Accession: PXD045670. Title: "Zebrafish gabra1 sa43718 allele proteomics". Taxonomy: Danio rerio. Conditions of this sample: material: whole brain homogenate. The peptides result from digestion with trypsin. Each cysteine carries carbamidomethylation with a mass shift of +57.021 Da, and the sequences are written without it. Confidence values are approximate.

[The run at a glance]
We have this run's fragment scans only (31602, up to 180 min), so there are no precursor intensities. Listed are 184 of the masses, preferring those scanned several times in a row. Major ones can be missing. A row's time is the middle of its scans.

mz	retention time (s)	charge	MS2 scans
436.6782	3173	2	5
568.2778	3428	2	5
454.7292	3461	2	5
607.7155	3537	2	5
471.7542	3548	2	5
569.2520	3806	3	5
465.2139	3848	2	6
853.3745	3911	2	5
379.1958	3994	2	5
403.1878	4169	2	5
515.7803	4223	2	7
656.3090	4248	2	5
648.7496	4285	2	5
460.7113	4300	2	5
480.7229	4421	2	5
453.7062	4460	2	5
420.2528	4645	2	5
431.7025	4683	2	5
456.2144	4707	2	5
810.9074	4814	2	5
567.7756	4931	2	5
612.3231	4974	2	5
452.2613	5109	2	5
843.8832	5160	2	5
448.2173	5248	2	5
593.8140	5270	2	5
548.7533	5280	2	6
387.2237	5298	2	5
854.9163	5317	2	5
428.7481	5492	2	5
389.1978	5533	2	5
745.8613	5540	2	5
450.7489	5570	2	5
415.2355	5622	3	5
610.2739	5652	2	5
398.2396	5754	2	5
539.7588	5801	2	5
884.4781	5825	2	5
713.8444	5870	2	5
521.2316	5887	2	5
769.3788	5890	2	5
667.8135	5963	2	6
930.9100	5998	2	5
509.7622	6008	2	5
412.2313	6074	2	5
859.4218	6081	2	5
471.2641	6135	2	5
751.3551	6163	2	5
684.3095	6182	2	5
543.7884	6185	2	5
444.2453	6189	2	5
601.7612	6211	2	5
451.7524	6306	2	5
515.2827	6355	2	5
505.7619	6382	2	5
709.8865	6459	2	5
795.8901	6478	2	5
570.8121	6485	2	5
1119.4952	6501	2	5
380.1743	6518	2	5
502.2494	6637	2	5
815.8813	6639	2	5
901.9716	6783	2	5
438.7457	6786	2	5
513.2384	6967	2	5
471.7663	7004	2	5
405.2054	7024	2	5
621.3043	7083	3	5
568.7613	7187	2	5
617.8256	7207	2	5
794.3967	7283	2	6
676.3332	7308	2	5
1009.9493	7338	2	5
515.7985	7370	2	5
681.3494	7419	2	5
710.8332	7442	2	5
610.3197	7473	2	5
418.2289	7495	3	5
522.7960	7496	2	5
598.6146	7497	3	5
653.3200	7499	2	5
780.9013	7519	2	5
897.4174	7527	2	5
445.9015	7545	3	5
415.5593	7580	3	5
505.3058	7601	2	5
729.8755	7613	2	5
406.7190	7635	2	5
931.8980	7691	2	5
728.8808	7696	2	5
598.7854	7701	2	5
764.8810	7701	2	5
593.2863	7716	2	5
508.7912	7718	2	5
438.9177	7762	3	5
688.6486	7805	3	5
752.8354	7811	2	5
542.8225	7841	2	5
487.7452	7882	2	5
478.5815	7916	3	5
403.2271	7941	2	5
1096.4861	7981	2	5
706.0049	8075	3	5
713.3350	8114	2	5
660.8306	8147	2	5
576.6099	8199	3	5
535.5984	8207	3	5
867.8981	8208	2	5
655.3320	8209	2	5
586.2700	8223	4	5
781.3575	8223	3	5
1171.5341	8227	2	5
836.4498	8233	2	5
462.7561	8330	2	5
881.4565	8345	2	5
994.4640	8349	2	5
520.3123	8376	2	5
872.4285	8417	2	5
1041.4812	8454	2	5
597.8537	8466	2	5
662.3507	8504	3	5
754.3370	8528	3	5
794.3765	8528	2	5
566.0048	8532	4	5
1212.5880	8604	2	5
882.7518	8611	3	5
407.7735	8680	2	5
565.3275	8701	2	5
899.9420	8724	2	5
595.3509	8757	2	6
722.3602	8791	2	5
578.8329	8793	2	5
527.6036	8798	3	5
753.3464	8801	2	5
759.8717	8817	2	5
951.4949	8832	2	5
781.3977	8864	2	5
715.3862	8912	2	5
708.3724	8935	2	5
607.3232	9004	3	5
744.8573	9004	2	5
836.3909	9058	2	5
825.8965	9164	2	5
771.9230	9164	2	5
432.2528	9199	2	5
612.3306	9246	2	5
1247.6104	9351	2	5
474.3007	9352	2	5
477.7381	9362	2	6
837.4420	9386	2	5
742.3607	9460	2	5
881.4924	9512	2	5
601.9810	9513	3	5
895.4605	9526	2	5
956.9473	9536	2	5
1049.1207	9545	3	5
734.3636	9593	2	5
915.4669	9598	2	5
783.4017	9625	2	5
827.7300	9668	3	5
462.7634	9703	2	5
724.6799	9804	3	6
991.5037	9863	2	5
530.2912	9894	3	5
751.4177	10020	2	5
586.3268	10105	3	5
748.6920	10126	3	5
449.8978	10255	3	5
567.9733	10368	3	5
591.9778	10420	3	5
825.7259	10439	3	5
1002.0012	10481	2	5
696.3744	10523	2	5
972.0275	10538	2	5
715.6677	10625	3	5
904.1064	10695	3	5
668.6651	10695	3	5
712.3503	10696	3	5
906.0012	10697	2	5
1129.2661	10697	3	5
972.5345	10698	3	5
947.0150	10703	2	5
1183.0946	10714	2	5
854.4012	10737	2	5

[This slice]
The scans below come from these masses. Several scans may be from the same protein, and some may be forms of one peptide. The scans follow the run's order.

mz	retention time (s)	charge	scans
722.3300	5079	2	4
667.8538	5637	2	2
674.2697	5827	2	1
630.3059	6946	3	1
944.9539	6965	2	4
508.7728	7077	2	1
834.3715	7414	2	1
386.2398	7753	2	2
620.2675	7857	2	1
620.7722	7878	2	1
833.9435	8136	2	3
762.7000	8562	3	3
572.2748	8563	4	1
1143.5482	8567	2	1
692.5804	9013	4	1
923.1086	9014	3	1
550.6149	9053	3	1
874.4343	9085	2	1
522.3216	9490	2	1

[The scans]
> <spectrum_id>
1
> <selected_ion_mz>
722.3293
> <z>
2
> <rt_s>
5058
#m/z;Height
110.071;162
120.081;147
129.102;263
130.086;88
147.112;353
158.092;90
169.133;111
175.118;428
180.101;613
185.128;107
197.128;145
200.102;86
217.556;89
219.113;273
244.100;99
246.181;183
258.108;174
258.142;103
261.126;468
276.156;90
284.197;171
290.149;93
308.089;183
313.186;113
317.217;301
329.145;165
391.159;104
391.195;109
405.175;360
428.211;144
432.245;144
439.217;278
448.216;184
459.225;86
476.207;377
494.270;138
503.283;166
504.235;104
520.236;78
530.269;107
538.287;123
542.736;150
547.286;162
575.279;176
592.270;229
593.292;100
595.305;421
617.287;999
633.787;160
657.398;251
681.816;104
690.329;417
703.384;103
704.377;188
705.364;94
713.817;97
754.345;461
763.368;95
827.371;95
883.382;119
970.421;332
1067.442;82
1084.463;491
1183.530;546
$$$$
Potential peptides:
- LM(ox)VNSEHPESER, secure, 99%
Source protein: Spectrin beta chain (sptbn2, F1QXB0)
Fragment annotation:
Imm-H: 110.071
y1-NH3: 158.092
y1: 175.118
b2-CH4SO: 197.128
b2: 261.126
y3: 391.195
y4: 520.236
y9(2+): 542.736
y10(2+): 592.270
y5: 617.287
p-CH4SO(2+): 690.329
p-NH3(2+): 713.817
y6: 754.345
b7-CH4SO: 763.368
b7: 827.371
y7: 883.382
y8: 970.421
y9-NH3: 1067.442
y9: 1084.463
y10: 1183.530

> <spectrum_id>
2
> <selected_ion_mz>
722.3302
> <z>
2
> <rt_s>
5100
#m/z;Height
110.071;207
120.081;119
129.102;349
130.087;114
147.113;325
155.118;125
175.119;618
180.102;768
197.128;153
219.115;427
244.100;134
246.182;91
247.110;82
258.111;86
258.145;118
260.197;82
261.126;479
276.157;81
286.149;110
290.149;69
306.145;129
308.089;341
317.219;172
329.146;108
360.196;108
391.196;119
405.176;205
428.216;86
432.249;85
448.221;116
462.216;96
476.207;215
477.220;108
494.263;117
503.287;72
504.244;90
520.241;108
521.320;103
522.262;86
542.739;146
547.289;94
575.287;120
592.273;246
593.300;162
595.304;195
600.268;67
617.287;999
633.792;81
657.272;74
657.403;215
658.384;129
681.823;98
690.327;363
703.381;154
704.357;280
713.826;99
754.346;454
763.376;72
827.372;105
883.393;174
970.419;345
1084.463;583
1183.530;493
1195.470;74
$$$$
The same precursor as scan 1. Shared peaks include that scan's y5, y6, y7, y8, y9, y9(2+), y10 and y10(2+).
Potential peptides:
- LM(ox)VNSEHPESER, secure, 99%
Source protein: Spectrin beta chain (sptbn2, F1QXB0)
Fragment annotation:
Imm-H: 110.071
y1: 175.119
b2-CH4SO: 197.128
int(M(ox)V-CO): 219.115
int(M(ox)V): 247.110
b2: 261.126
y2-H2O: 286.149
b3: 360.196
y3: 391.196
b7-H2O(2+): 405.176
y4: 520.241
y9(2+): 542.739
y10(2+): 592.273
y5-NH3: 600.268
y5: 617.287
y11-NH3(2+): 657.272
p-CH4SO(2+): 690.327
p-NH3(2+): 713.826
y6: 754.346
b7-CH4SO: 763.376
b7: 827.372
y7: 883.393
y8: 970.419
y9: 1084.463
y10: 1183.530

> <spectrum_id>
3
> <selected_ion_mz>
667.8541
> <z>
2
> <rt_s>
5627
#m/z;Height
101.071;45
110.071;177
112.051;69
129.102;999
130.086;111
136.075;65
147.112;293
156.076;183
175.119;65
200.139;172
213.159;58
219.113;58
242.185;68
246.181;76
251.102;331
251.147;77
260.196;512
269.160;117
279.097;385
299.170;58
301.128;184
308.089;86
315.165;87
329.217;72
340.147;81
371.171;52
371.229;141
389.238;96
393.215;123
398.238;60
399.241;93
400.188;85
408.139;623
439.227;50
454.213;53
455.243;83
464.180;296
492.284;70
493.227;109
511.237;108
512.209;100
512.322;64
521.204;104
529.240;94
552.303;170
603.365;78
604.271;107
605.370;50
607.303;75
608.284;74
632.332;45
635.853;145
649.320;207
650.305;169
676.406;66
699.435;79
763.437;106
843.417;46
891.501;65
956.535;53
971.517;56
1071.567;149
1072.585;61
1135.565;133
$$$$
Potential peptides:
- AKDEQSALVM(ox)VK, secure, 99%
Source protein: Spectrin beta chain (sptbn2, F1QXB0)
Fragment annotation:
Imm-Q: 101.071
y1-H2O: 129.102
y1-NH3: 130.086
y1: 147.112
b2: 200.139
y2: 246.181
b3: 315.165
y3-CH4SO: 329.217
y3: 393.215
y4: 492.284
y5: 605.370
y11(2+): 632.332
p-CH4SO(2+): 635.853
y6: 676.406
y7-CH4SO: 699.435
y7: 763.437
b8: 843.417
y8: 891.501
y9-CH4SO: 956.535
y10-CH4SO: 1071.567
y10: 1135.565

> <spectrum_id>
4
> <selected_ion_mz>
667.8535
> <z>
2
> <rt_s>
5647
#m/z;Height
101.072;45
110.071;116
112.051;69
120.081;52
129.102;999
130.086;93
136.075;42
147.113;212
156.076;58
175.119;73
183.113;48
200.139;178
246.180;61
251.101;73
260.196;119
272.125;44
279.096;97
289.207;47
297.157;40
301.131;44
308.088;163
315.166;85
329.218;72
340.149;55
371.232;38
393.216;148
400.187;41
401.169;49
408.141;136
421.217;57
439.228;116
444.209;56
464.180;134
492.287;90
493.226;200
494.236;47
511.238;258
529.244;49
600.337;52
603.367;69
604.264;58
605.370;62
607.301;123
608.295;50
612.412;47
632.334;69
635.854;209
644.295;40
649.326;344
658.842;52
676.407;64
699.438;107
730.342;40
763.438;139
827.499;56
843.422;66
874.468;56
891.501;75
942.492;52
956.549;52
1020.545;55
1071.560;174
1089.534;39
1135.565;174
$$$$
Same precursor as scan 3 and at about the same time. Shared peaks include that scan's y3, y4, y5, y6, y7, y8, y10 and y11(2+).
Potential peptides:
- AKDEQSALVM(ox)VK, secure, 99%
Source protein: Spectrin beta chain (sptbn2, F1QXB0)
Fragment annotation:
Imm-Q: 101.072
y1-H2O: 129.102
y1-NH3: 130.086
y1: 147.113
b2-NH3: 183.113
b2: 200.139
y2: 246.180
b3-H2O: 297.157
b3: 315.166
y3-CH4SO: 329.218
int(SALV): 371.232
y3: 393.216
b4: 444.209
y4: 492.287
y11-CH4SO(2+): 600.337
y5: 605.370
y6-CH4SO: 612.412
y11(2+): 632.334
p-CH4SO(2+): 635.854
p-H2O(2+): 658.842
y6: 676.407
y7-CH4SO: 699.438
b7: 730.342
y7: 763.438
y8-CH4SO: 827.499
b8: 843.422
y8-NH3: 874.468
y8: 891.501
b9: 942.492
y9: 1020.545
b10: 1089.534
y10: 1135.565

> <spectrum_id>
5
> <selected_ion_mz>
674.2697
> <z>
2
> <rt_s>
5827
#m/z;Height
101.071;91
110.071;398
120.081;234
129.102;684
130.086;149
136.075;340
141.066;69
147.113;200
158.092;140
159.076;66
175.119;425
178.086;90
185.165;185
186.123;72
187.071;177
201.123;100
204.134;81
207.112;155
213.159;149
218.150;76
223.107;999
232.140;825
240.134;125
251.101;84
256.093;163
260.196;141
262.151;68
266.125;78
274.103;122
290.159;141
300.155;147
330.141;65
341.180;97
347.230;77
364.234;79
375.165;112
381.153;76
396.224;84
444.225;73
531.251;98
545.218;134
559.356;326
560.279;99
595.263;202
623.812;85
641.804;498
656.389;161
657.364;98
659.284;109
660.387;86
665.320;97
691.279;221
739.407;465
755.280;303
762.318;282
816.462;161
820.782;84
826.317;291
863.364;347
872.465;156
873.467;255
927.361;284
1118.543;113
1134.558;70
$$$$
Potential peptides:
- ADSFTACSEM(ox)GR, secure, 99%
Source protein: Spectrin beta chain (sptbn2, F1QXB0)
Fragment annotation:
Imm-F: 120.081
y1-NH3: 158.092
a2: 159.076
y1: 175.119
b2: 187.071
y2: 232.140
b3-H2O: 256.093
b3: 274.103
y5-CH4SO: 531.251
y6-CH4SO: 691.279
y6: 755.280
y7-CH4SO: 762.318
y7: 826.317
y8-CH4SO: 863.364
y8: 927.361

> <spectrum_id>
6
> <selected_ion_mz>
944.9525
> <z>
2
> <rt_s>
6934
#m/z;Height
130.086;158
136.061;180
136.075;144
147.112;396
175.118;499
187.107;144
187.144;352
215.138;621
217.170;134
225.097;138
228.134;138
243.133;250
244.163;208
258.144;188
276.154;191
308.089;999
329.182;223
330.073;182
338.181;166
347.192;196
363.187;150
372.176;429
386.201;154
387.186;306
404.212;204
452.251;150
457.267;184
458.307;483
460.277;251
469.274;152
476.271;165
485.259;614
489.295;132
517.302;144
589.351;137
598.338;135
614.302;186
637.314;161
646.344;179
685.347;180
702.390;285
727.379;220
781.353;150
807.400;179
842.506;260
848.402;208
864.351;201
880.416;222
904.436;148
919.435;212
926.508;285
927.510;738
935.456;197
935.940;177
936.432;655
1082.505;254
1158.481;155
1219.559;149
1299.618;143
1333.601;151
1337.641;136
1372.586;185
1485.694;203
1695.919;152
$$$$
Potential peptides:
- TLINNNHYASDEIQEK, secure, 99%
Source protein: Spectrin beta chain (sptbn2, F1QXB0)
Fragment annotation:
y1-NH3: 130.086
Imm-Y: 136.075
y1: 147.112
a2: 187.144
b2: 215.138
y2-H2O: 258.144
y2: 276.154
y3-H2O: 386.201
y3-NH3: 387.186
y3: 404.212
y4: 517.302
y5: 646.344
y13(2+): 781.353
b7: 807.400
y7: 848.402
y8: 919.435
p-H2O(2+): 935.940
p-NH3(2+): 936.432
y9: 1082.505
y10: 1219.559
y11: 1333.601
b12: 1372.586
b13: 1485.694

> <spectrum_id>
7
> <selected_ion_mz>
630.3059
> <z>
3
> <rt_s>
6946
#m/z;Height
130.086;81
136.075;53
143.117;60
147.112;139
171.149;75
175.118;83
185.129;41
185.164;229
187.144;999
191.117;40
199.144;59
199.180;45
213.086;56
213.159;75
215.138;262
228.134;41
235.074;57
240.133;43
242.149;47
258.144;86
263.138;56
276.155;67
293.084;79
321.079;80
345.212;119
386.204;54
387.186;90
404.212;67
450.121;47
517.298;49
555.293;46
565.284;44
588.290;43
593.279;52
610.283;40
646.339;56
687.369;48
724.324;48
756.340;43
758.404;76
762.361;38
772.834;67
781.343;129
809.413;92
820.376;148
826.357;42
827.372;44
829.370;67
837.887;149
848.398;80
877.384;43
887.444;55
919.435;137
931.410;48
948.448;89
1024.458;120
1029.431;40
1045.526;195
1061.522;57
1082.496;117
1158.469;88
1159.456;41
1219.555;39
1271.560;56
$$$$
The same neutral mass as scan 6, at another charge and at about the same time. Shared peaks include scan 6's y3, y4, y5, y7, y8, y9, y10 and y13(2+).
Potential peptides:
- TLINNNHYASDEIQEK, secure, 99%
Source protein: Spectrin beta chain (sptbn2, F1QXB0)
Fragment annotation:
y1-NH3: 130.086
Imm-Y: 136.075
y1: 147.112
a2: 187.144
b2: 215.138
int(IN): 228.134
int(IQ): 242.149
y2-H2O: 258.144
y2: 276.155
y3-H2O: 386.204
y3-NH3: 387.186
y3: 404.212
y4: 517.298
y10(2+): 610.283
y5: 646.339
y12(2+): 724.324
y13-NH3(2+): 772.834
y13(2+): 781.343
y14-NH3(2+): 829.370
y14(2+): 837.887
y7: 848.398
y8: 919.435
y9: 1082.496
y10: 1219.555

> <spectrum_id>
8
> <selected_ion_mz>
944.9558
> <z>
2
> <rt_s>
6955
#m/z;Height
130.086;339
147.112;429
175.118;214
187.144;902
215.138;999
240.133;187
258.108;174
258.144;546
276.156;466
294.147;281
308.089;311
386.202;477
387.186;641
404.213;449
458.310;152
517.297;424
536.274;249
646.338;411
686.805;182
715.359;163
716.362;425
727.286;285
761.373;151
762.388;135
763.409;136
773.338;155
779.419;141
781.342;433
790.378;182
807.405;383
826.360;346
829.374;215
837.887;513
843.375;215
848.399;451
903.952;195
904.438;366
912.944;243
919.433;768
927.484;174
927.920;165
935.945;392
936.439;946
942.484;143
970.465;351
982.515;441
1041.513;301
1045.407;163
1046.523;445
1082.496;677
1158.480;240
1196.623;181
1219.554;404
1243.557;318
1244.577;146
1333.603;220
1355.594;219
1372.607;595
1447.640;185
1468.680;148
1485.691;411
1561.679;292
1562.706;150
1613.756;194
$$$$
The same neutral mass as scan 7, at another charge and at about the same time. The peaks in common include that scan's y4, y5, y7, y8, y9, y10, y13(2+) and y14(2+).
Potential peptides:
- TLINNNHYASDEIQEK, secure, 99%
Source protein: Spectrin beta chain (sptbn2, F1QXB0)
Fragment annotation:
y1-NH3: 130.086
y1: 147.112
a2: 187.144
b2: 215.138
int(QE): 258.108
y2-H2O: 258.144
y2: 276.156
y3-H2O: 386.202
y3-NH3: 387.186
y3: 404.213
y4: 517.297
y5: 646.338
b12(2+): 686.805
y6: 761.373
a7: 779.419
y13(2+): 781.342
b7-NH3: 790.378
b7: 807.405
y14-NH3(2+): 829.374
y14(2+): 837.887
y7: 848.399
y8: 919.433
p-H2O(2+): 935.945
p-NH3(2+): 936.439
b8: 970.465
b9: 1041.513
y9: 1082.496
y10: 1219.554
b11: 1243.557
y11: 1333.603
b12-NH3: 1355.594
b12: 1372.607
y12: 1447.640
b13-NH3: 1468.680
b13: 1485.691
y13: 1561.679
b14: 1613.756

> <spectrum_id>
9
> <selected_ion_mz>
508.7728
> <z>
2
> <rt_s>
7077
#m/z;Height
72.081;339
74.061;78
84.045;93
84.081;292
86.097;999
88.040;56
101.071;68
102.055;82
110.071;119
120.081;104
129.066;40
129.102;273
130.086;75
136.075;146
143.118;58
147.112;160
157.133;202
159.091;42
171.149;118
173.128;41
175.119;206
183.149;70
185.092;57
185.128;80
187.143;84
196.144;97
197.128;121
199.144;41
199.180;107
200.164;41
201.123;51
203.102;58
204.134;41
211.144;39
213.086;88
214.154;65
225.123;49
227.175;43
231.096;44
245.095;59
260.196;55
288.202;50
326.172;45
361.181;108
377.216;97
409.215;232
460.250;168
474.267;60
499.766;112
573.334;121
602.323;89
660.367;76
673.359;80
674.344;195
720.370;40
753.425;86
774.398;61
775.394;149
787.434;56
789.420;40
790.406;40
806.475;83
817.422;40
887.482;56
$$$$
Potential peptides:
- ETLAGAELGR, probable, 95%
Source protein: Spectrin beta chain (sptbn2, F1QXB0)
Fragment annotation:
Imm-T: 74.061
Imm-E-H2O: 84.045
Imm-L/I: 86.097
a1: 102.055
y1: 175.119
a2: 203.102
b2-H2O: 213.086
b2: 231.096
b3-H2O: 326.172
y4: 474.267
p-H2O(2+): 499.766
y6: 602.323
y7: 673.359
y9: 887.482
Another precursor seems to contribute: QLDSIVGER, charge 2, m/z 508.77; its peaks: y3 361.181, y4 460.250, y5 573.334, y6 660.367, y7 775.394

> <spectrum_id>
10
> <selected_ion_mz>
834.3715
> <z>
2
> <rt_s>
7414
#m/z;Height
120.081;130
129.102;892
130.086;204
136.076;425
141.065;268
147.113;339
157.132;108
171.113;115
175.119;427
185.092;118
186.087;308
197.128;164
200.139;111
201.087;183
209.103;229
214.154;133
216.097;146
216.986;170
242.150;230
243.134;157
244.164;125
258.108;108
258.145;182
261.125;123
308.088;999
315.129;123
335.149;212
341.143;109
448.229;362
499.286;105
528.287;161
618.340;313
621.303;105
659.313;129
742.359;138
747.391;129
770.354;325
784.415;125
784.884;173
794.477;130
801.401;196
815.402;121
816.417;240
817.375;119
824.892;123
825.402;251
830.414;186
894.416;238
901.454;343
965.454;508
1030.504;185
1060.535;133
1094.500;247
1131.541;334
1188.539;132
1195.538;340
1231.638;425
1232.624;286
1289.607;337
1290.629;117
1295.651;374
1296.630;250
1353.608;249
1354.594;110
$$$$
Potential peptides:
- GGAEGTTEAM(ox)EGILCR, secure, 99%
Source protein: Spectrin beta chain (sptbn2, F1QXB0)
Fragment annotation:
y1: 175.119
b3: 186.087
int(GAE): 258.108
b4: 315.129
y2: 335.149
y3: 448.229
y5: 618.340
y6: 747.391
y7-CH4SO: 830.414
y7: 894.416
y8-CH4SO: 901.454
y8: 965.454
y9-CH4SO: 1030.504
y9: 1094.500
y10-CH4SO: 1131.541
y10: 1195.538
y12-CH4SO: 1289.607
y12: 1353.608

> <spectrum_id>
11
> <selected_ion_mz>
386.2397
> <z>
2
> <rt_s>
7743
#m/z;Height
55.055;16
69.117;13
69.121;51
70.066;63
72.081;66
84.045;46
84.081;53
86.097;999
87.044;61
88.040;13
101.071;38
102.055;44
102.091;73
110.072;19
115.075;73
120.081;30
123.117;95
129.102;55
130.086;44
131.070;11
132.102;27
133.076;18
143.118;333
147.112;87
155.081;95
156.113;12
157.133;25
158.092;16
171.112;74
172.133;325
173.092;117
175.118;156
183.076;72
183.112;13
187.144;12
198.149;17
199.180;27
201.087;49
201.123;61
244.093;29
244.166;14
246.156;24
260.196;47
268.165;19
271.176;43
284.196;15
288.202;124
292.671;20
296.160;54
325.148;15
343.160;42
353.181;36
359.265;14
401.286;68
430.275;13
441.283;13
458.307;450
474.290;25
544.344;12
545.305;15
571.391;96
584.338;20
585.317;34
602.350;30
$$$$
Potential peptides:
- EALGLIR, probable, 95%
Source protein: Spectrin beta chain (sptbn2, F1QXB0)
Fragment annotation:
Imm-E-H2O: 84.045
Imm-L/I: 86.097
a1: 102.055
int(LG-CO): 143.118
y1-NH3: 158.092
int(LG): 171.112
a2: 173.092
y1: 175.118
b2-H2O: 183.076
b2: 201.087
y2-NH3: 271.176
int(LGL): 284.196
y2: 288.202
b3-H2O: 296.160
b4-H2O: 353.181
y3: 401.286
y4-NH3: 441.283
y4: 458.307
y5: 571.391

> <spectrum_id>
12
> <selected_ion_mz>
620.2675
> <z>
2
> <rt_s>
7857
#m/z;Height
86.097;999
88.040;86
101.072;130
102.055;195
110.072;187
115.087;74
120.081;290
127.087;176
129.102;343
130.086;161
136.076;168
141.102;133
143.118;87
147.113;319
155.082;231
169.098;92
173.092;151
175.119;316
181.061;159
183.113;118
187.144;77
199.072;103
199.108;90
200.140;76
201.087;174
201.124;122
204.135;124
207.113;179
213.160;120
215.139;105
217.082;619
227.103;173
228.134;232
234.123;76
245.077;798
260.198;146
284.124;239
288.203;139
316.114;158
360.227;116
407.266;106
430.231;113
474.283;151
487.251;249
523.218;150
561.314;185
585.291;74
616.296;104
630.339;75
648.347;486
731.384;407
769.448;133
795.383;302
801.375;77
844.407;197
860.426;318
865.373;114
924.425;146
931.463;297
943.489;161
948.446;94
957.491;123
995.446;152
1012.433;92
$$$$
Potential peptides:
- DEAEM(ox)SSWIR, secure, 99%
Source protein: Spectrin beta chain (sptbn2, F1QXB0)
Fragment annotation:
Imm-L/I: 86.097
a1: 88.040
Imm-E: 102.055
y1: 175.119
a2: 217.082
b2: 245.077
y2: 288.203
b3: 316.114
y3: 474.283
y4: 561.314
y5-H2O: 630.339
y5: 648.347
y6-CH4SO: 731.384
y6: 795.383
y7-CH4SO: 860.426
y7: 924.425
y8-CH4SO: 931.463
Another precursor seems to contribute: GPEIDIEGPEGK, charge 2, m/z 620.81; its peaks: y1 147.113, b2 155.082, y2 204.135, b3 284.124, y4 430.231, y5 487.251, y6 616.296, y8 844.407, y9 957.491

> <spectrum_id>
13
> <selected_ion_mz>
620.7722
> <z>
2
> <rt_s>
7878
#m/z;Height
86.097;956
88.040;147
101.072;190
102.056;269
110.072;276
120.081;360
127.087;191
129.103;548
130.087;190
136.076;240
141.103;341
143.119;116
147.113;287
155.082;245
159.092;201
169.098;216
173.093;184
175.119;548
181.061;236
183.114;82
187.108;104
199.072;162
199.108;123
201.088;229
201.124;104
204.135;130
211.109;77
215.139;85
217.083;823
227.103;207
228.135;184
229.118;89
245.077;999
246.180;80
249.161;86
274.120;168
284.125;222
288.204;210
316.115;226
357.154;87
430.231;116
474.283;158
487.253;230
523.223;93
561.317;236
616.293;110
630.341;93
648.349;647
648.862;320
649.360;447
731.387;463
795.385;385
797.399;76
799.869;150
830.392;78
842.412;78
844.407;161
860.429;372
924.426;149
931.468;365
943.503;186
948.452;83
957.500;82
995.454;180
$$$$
Potential peptides:
- DEAEM(ox)SSWIR picked at isotope +1, secure, 99%
Source protein: Spectrin beta chain (sptbn2, F1QXB0)
Fragment annotation:
Imm-L/I: 86.097
a1: 88.040
Imm-E: 102.056
Imm-W: 159.092
y1: 175.119
a2: 217.083
b2: 245.077
y2: 288.204
b3: 316.115
y3: 474.283
y4: 561.317
y5-H2O: 630.341
y5: 648.349
y6-CH4SO: 731.387
y6: 795.385
y7-CH4SO: 860.429
y7: 924.426
y8-CH4SO: 931.468

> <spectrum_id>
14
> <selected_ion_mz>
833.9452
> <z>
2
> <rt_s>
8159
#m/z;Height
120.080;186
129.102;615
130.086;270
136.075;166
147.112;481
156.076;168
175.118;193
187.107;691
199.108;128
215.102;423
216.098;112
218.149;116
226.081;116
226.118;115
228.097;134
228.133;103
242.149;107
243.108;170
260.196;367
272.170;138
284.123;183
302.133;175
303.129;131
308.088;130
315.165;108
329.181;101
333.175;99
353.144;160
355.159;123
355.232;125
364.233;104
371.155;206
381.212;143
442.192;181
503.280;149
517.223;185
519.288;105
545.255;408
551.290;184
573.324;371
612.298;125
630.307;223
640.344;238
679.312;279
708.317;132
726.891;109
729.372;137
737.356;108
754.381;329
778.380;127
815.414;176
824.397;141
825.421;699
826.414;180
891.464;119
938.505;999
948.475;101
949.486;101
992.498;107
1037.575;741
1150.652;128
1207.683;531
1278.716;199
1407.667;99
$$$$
Potential peptides:
- DVSSAGLVIANHQDIK, secure, 99%
Source protein: Spectrin beta chain (sptbn2, F1QXB0)
Fragment annotation:
y1-H2O: 129.102
y1-NH3: 130.086
y1: 147.112
a2: 187.107
b2: 215.102
int(SAG): 216.098
int(AGL): 242.149
y2: 260.196
b3-H2O: 284.123
b3: 302.133
int(SSAG): 303.129
int(SAGL): 329.181
b4-H2O: 371.155
b5-H2O: 442.192
y4: 503.280
b6: 517.223
y9(2+): 519.288
b7-H2O: 612.298
b7: 630.307
y5: 640.344
y14(2+): 726.891
b8: 729.372
y6-NH3: 737.356
y6: 754.381
y7: 825.421
y8: 938.505
y9: 1037.575
y10: 1150.652
y11: 1207.683
y12: 1278.716
b14: 1407.667

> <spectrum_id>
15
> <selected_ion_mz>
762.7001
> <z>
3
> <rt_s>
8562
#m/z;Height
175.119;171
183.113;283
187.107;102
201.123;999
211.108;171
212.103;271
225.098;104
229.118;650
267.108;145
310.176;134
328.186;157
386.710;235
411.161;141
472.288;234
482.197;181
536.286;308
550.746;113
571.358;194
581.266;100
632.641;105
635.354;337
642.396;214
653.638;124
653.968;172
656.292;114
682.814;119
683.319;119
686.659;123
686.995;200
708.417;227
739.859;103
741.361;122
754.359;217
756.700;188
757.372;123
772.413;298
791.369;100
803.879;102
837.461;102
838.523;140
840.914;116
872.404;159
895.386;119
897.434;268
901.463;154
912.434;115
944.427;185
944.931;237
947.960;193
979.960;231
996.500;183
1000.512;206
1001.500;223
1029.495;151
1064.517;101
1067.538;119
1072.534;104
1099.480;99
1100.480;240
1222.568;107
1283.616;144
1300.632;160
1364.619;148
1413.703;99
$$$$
Potential peptides:
- EVVAGSHELGQDYEHVTM(ox)LR, secure, 99%
Source protein: Spectrin beta chain (sptbn2, F1QXB0)
Fragment annotation:
y1: 175.119
a2: 201.123
b2-H2O: 211.108
int(SH): 225.098
b2: 229.118
int(HE): 267.108
b3-H2O: 310.176
b3: 328.186
y6(2+): 386.710
int(GSHE): 411.161
y4-CH4SO: 472.288
y4: 536.286
y5-CH4SO: 571.358
y9-H2O(2+): 581.266
y5: 635.354
y17(3+): 653.638
y17(3+) M+1: 653.968
y11(2+): 682.814
y11(2+) M+1: 683.319
y18(3+): 686.659
y18(3+) M+1: 686.995
y6-CH4SO: 708.417
p-CH4SO(3+): 741.361
p-H2O(3+): 756.700
y6: 772.413
b8-H2O: 791.369
y13(2+): 803.879
y7-CH4SO: 837.461
y14(2+): 872.404
y7: 901.463
y16-CH4SO(2+): 912.434
y16(2+): 944.427
y16(2+) M+1: 944.931
y17-CH4SO(2+): 947.960
y17(2+): 979.960
y18(2+): 1029.495
y8: 1064.517
b12: 1222.568
y11-CH4SO: 1300.632
y11: 1364.619
y12-CH4SO: 1413.703

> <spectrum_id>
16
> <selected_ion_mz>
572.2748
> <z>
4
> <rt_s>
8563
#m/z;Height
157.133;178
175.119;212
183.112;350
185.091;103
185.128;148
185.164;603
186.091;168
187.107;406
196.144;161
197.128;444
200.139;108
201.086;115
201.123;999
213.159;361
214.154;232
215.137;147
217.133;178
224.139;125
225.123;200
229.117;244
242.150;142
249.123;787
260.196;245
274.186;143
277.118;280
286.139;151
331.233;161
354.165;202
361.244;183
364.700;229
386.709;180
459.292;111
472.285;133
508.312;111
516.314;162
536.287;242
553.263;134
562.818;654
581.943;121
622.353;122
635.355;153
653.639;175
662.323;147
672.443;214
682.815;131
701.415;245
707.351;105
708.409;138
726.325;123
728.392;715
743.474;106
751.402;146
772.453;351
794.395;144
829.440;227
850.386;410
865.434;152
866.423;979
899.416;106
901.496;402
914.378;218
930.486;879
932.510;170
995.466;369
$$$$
The same neutral mass as scan 15, in a different charge state and at about the same time. Recurring here: that scan's b2, y1, y4, y5, y6(2+), y11(2+) and y17(3+).
Potential peptides:
- EVVAGSHELGQDYEHVTM(ox)LR, probable, 90%
Source protein: Spectrin beta chain (sptbn2, F1QXB0)
Fragment annotation:
y1: 175.119
a2: 201.123
b2: 229.117
y6(2+): 386.709
y4-CH4SO: 472.285
y4: 536.287
y14(3+): 581.943
y5: 635.355
y17(3+): 653.639
b7-H2O: 662.323
y11(2+): 682.815

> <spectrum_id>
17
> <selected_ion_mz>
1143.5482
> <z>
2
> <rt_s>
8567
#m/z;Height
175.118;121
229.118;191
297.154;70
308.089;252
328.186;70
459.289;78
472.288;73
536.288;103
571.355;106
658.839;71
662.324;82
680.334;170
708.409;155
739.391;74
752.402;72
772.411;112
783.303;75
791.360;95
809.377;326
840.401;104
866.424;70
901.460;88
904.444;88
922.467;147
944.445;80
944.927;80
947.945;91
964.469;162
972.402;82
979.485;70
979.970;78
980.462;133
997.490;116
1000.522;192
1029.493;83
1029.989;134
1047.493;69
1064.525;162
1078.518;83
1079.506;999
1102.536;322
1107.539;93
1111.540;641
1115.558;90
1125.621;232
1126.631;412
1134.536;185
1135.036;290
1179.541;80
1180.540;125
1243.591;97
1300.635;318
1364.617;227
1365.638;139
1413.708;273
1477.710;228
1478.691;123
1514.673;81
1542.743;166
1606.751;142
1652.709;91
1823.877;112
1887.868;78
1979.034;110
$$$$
Same neutral mass as scan 15, at another charge and at about the same time. The peaks in common include that scan's y4, y6, y7, y8, y11, y16(2+), y17(2+) and y18(2+).
Potential peptides:
- EVVAGSHELGQDYEHVTM(ox)LR, secure, 99%
Source protein: Spectrin beta chain (sptbn2, F1QXB0)
Fragment annotation:
y1: 175.118
b2: 229.118
b3: 328.186
y4-CH4SO: 472.288
y4: 536.288
y5-CH4SO: 571.355
b7-H2O: 662.324
b7: 680.334
y6-CH4SO: 708.409
y6: 772.411
b8-H2O: 791.360
b8: 809.377
y7: 901.460
b9-H2O: 904.444
b9: 922.467
y16(2+): 944.445
b10: 979.485
y17(2+): 979.970
y18-CH4SO(2+): 997.490
y8-CH4SO: 1000.522
y18(2+): 1029.493
y18(2+) M+1: 1029.989
y8-NH3: 1047.493
y8: 1064.525
b11: 1107.539
p-CH4SO(2+): 1111.540
p-H2O(2+): 1134.536
p-NH3(2+): 1135.036
y9: 1179.541
y11-CH4SO: 1300.635
y11: 1364.617
y12-CH4SO: 1413.708
y12: 1477.710
b14: 1514.673
y13-CH4SO: 1542.743
y13: 1606.751
y16: 1887.868

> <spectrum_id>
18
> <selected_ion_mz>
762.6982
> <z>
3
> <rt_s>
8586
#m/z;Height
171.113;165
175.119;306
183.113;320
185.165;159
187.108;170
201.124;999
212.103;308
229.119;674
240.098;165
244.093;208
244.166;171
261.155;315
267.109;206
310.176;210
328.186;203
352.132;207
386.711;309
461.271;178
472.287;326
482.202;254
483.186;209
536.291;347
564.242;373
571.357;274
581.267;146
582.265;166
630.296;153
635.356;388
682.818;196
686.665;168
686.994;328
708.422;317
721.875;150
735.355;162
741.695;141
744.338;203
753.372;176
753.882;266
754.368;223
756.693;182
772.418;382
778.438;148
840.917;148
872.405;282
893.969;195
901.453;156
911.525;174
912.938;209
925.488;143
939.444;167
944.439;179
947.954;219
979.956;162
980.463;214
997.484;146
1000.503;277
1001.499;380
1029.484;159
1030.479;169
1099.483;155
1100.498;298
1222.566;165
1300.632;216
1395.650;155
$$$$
Same neutral mass as scan 16, at another charge and at about the same time. The peaks in common include that scan's b2, y1, y4, y5, y6(2+) and y11(2+).
Potential peptides:
- EVVAGSHELGQDYEHVTM(ox)LR, secure, 99%
Source protein: Spectrin beta chain (sptbn2, F1QXB0)
Fragment annotation:
y1: 175.119
a2: 201.124
b2: 229.119
b3-H2O: 310.176
b3: 328.186
y6(2+): 386.711
y4-CH4SO: 472.287
y4: 536.291
y5-CH4SO: 571.357
y9-H2O(2+): 581.267
y5: 635.356
y11(2+): 682.818
y18(3+): 686.665
y18(3+) M+1: 686.994
p-H2O(3+): 756.693
y6: 772.418
y14(2+): 872.405
y7: 901.453
y16(2+): 944.439
y17-CH4SO(2+): 947.954
y17(2+): 979.956
y17(2+) M+1: 980.463
y18-CH4SO(2+): 997.484
y18(2+): 1029.484
b12: 1222.566
y11-CH4SO: 1300.632

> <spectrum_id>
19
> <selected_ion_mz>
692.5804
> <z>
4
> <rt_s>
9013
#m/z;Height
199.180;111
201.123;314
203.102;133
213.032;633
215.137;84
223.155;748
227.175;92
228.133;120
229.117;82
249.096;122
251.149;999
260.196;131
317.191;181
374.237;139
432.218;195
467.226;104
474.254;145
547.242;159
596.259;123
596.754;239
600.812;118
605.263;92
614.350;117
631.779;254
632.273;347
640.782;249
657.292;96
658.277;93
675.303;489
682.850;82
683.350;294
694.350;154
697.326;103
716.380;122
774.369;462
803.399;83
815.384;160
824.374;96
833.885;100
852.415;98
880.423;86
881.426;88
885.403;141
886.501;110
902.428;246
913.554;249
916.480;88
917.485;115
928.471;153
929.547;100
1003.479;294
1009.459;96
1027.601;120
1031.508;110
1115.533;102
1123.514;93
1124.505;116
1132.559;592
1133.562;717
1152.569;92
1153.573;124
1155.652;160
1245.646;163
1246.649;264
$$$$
Potential peptides:
- QHTAYEHDVQALSGQVTQVQDDAAR, probable, 90%
Source protein: Spectrin beta chain (sptbn2, F1QXB0)
Fragment annotation:
b2-NH3: 249.096
y3: 317.191
y4: 432.218
y5: 547.242
b10-H2O(2+): 596.259
b10-NH3(2+): 596.754
b10(2+): 605.263
b11-H2O(2+): 631.779
b11-NH3(2+): 632.273
b11(2+): 640.782
y6-H2O: 657.292
y6-NH3: 658.277
y6: 675.303
b12(2+): 697.326
y7: 774.369
b15-H2O(2+): 824.374
y24(3+): 880.423
y8-NH3: 885.403
y8: 902.428
y9: 1003.479
Another precursor seems to contribute: HLTDLNWENLK, charge 2, m/z 691.86; its peaks: b2 251.149, y2 260.196, y3 374.237, b4 467.226, b6 694.350, y6 803.399, y7 916.480, y8 1031.508, b9 1123.514, y9 1132.559, y10 1245.646

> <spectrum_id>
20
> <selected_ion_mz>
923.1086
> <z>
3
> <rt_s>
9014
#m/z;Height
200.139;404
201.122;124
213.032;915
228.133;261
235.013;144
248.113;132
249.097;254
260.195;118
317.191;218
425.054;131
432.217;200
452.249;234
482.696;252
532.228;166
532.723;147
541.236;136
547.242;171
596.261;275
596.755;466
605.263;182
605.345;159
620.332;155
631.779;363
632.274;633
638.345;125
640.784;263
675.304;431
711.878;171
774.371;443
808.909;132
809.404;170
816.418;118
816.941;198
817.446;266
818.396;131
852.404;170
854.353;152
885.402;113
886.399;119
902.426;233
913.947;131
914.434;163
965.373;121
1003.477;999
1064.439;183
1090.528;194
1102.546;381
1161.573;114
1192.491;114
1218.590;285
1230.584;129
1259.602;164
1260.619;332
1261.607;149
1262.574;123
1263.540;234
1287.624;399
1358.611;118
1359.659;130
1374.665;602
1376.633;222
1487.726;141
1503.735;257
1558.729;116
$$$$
Same neutral mass as scan 19, in a different charge state and at about the same time. Shared peaks include that scan's b11(2+), y3, y4, y5, y6, y7, y8 and y9.
Potential peptides:
- QHTAYEHDVQALSGQVTQVQDDAAR, secure, 99%
Source protein: Spectrin beta chain (sptbn2, F1QXB0)
Fragment annotation:
int(VQ-CO): 200.139
int(LS): 201.122
int(VQ): 228.133
b2-H2O: 248.113
b2-NH3: 249.097
y3: 317.191
y4: 432.217
b8-H2O(2+): 482.696
b9-H2O(2+): 532.228
b9-NH3(2+): 532.723
b9(2+): 541.236
y5: 547.242
b10-H2O(2+): 596.261
b10-NH3(2+): 596.755
b10(2+): 605.263
b11-H2O(2+): 631.779
b11-NH3(2+): 632.274
b11(2+): 640.784
y6: 675.304
y7: 774.371
y8-NH3: 885.402
y8-NH3 M+1: 886.399
y8: 902.426
b8-NH3: 965.373
y9: 1003.477
b9-NH3: 1064.439
y10: 1102.546
b10-NH3: 1192.491
y11: 1230.584
b11-NH3: 1263.540
y12: 1287.624
y13: 1374.665
b12-NH3: 1376.633
y14: 1487.726

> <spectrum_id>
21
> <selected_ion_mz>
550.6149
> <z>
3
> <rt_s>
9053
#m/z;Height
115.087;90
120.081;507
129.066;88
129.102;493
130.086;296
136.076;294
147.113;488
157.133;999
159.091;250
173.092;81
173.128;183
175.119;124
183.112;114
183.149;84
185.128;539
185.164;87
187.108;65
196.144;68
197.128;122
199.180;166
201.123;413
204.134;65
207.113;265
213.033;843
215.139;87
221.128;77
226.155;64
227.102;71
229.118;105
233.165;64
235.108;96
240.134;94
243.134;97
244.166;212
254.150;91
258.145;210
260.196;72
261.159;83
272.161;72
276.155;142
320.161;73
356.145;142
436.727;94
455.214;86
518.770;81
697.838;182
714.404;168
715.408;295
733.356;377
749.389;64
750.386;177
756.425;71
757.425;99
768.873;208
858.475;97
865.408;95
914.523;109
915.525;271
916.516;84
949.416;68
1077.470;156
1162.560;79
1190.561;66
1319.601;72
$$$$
Potential peptides:
- LAAGWEDRFSQLEK, probable, 90%
Source protein: Spectrin beta chain (sptbn2, F1QXB0)
Fragment annotation:
Imm-F: 120.081
y1-H2O: 129.102
y1-NH3: 130.086
y1: 147.113
a2: 157.133
Imm-W: 159.091
b2: 185.128
y2-H2O: 258.145
y2: 276.155
y11(2+): 697.838
y12(2+): 733.356
y13(2+): 768.873

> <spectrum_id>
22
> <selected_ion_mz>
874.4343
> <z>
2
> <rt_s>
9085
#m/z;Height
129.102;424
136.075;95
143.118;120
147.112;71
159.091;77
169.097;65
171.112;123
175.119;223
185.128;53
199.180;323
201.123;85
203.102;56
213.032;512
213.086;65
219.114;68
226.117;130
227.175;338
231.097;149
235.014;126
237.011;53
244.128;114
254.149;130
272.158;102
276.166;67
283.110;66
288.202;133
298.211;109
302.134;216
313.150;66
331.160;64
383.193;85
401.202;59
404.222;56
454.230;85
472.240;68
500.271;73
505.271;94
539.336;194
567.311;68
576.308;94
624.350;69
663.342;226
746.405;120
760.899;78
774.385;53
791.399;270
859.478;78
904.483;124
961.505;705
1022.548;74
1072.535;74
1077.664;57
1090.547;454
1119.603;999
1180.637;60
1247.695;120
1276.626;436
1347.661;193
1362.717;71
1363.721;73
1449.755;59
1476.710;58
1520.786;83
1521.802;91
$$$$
Potential peptides:
- AVTEAWEGLQSATQTR, secure, 99%
Source protein: Spectrin beta chain (sptbn2, F1QXB0)
Fragment annotation:
a2: 143.118
Imm-W: 159.091
b2: 171.112
y1: 175.119
int(VT): 201.123
int(TE-CO): 203.102
int(TE-H2O): 213.086
int(TE): 231.097
b3-H2O: 254.149
b3: 272.158
y2: 276.166
int(TEA): 302.134
int(TQT-H2O): 313.150
int(TQT): 331.160
b4-H2O: 383.193
b4: 401.202
y3: 404.222
b5-H2O: 454.230
b5: 472.240
y4: 505.271
y5: 576.308
y6: 663.342
y7: 791.399
y8: 904.483
y9: 961.505
y10-H2O: 1072.535
y10: 1090.547
y11: 1276.626
y12: 1347.661
y13: 1476.710
Another precursor seems to contribute: ILASDKPYITVEELR, charge 2, m/z 873.98; its peaks: b2 227.175, y2 288.202, b3 298.211, b5 500.271, y6 746.405, y8 1022.548, y9 1119.603, y10 1247.695, y11 1362.717, y12 1449.755, y13 1520.786

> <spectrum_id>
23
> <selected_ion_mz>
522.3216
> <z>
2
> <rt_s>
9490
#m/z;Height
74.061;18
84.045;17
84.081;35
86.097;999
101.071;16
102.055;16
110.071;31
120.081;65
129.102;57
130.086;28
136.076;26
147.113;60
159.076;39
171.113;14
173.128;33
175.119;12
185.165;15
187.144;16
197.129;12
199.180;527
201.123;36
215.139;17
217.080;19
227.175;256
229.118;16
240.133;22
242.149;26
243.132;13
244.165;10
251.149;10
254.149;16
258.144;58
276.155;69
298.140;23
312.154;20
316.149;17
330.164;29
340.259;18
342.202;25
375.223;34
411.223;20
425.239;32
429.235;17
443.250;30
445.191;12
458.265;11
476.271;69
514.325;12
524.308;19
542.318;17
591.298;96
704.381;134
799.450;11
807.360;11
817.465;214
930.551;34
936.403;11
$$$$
Potential peptides:
- LLLLDTVEK, secure, 99%
Source protein: Spectrin beta chain (sptbn2, F1QXB0)
Fragment annotation:
Imm-T: 74.061
Imm-E-H2O: 84.045
Imm-K-NH3: 84.081
Imm-L/I: 86.097
Imm-E: 102.055
y1-H2O: 129.102
y1-NH3: 130.086
y1: 147.113
int(TV-CO): 173.128
a2: 199.180
int(TV): 201.123
int(DT): 217.080
b2: 227.175
int(LD): 229.118
y2-H2O: 258.144
y2: 276.155
int(DTV-H2O): 298.140
int(LDT-H2O): 312.154
int(DTV): 316.149
int(LDT): 330.164
b3: 340.259
int(LLD): 342.202
y3: 375.223
int(LDTV): 429.235
int(LLDT): 443.250
int(DTVE): 445.191
y4-H2O: 458.265
y4: 476.271
y5: 591.298
y6: 704.381
y7-H2O: 799.450
y7: 817.465
y8: 930.551

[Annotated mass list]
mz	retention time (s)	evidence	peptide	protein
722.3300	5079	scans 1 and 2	LM(ox)VNSEHPESER	sptbn2
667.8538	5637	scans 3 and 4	AKDEQSALVM(ox)VK	sptbn2
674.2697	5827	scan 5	ADSFTACSEM(ox)GR	sptbn2
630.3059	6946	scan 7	TLINNNHYASDEIQEK	sptbn2
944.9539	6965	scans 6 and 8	TLINNNHYASDEIQEK	sptbn2
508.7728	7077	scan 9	ETLAGAELGR	sptbn2
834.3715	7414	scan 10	GGAEGTTEAM(ox)EGILCR	sptbn2
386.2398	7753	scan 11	EALGLIR	sptbn2
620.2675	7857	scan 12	DEAEM(ox)SSWIR	sptbn2
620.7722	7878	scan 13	DEAEM(ox)SSWIR picked at isotope +1	sptbn2
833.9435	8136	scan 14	DVSSAGLVIANHQDIK	sptbn2
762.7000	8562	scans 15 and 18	EVVAGSHELGQDYEHVTM(ox)LR	sptbn2
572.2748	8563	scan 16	EVVAGSHELGQDYEHVTM(ox)LR	sptbn2
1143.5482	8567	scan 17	EVVAGSHELGQDYEHVTM(ox)LR	sptbn2
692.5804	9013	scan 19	QHTAYEHDVQALSGQVTQVQDDAAR	sptbn2
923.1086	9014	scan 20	QHTAYEHDVQALSGQVTQVQDDAAR	sptbn2
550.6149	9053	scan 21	LAAGWEDRFSQLEK	sptbn2
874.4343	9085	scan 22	AVTEAWEGLQSATQTR	sptbn2
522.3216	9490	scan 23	LLLLDTVEK	sptbn2

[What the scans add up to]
- Scans 1, 2, 3, 4, 5, 6, 7, 8, 9, 10, 11, 12, 13, 14, 15, 16, 17, 18, 19, 20, 21, 22 and 23: 14 peptides of Spectrin beta chain (sptbn2, F1QXB0). These scans cover residues 1664-1675, 1700-1711, 1761-1780, 1859-1865, 1869-1878, 1889-1913, 1932-1947, 1949-1957, 1986-2001, 2008-2035, 2109-2122, 2221-2236 and 2321-2330 of its 2391 residues.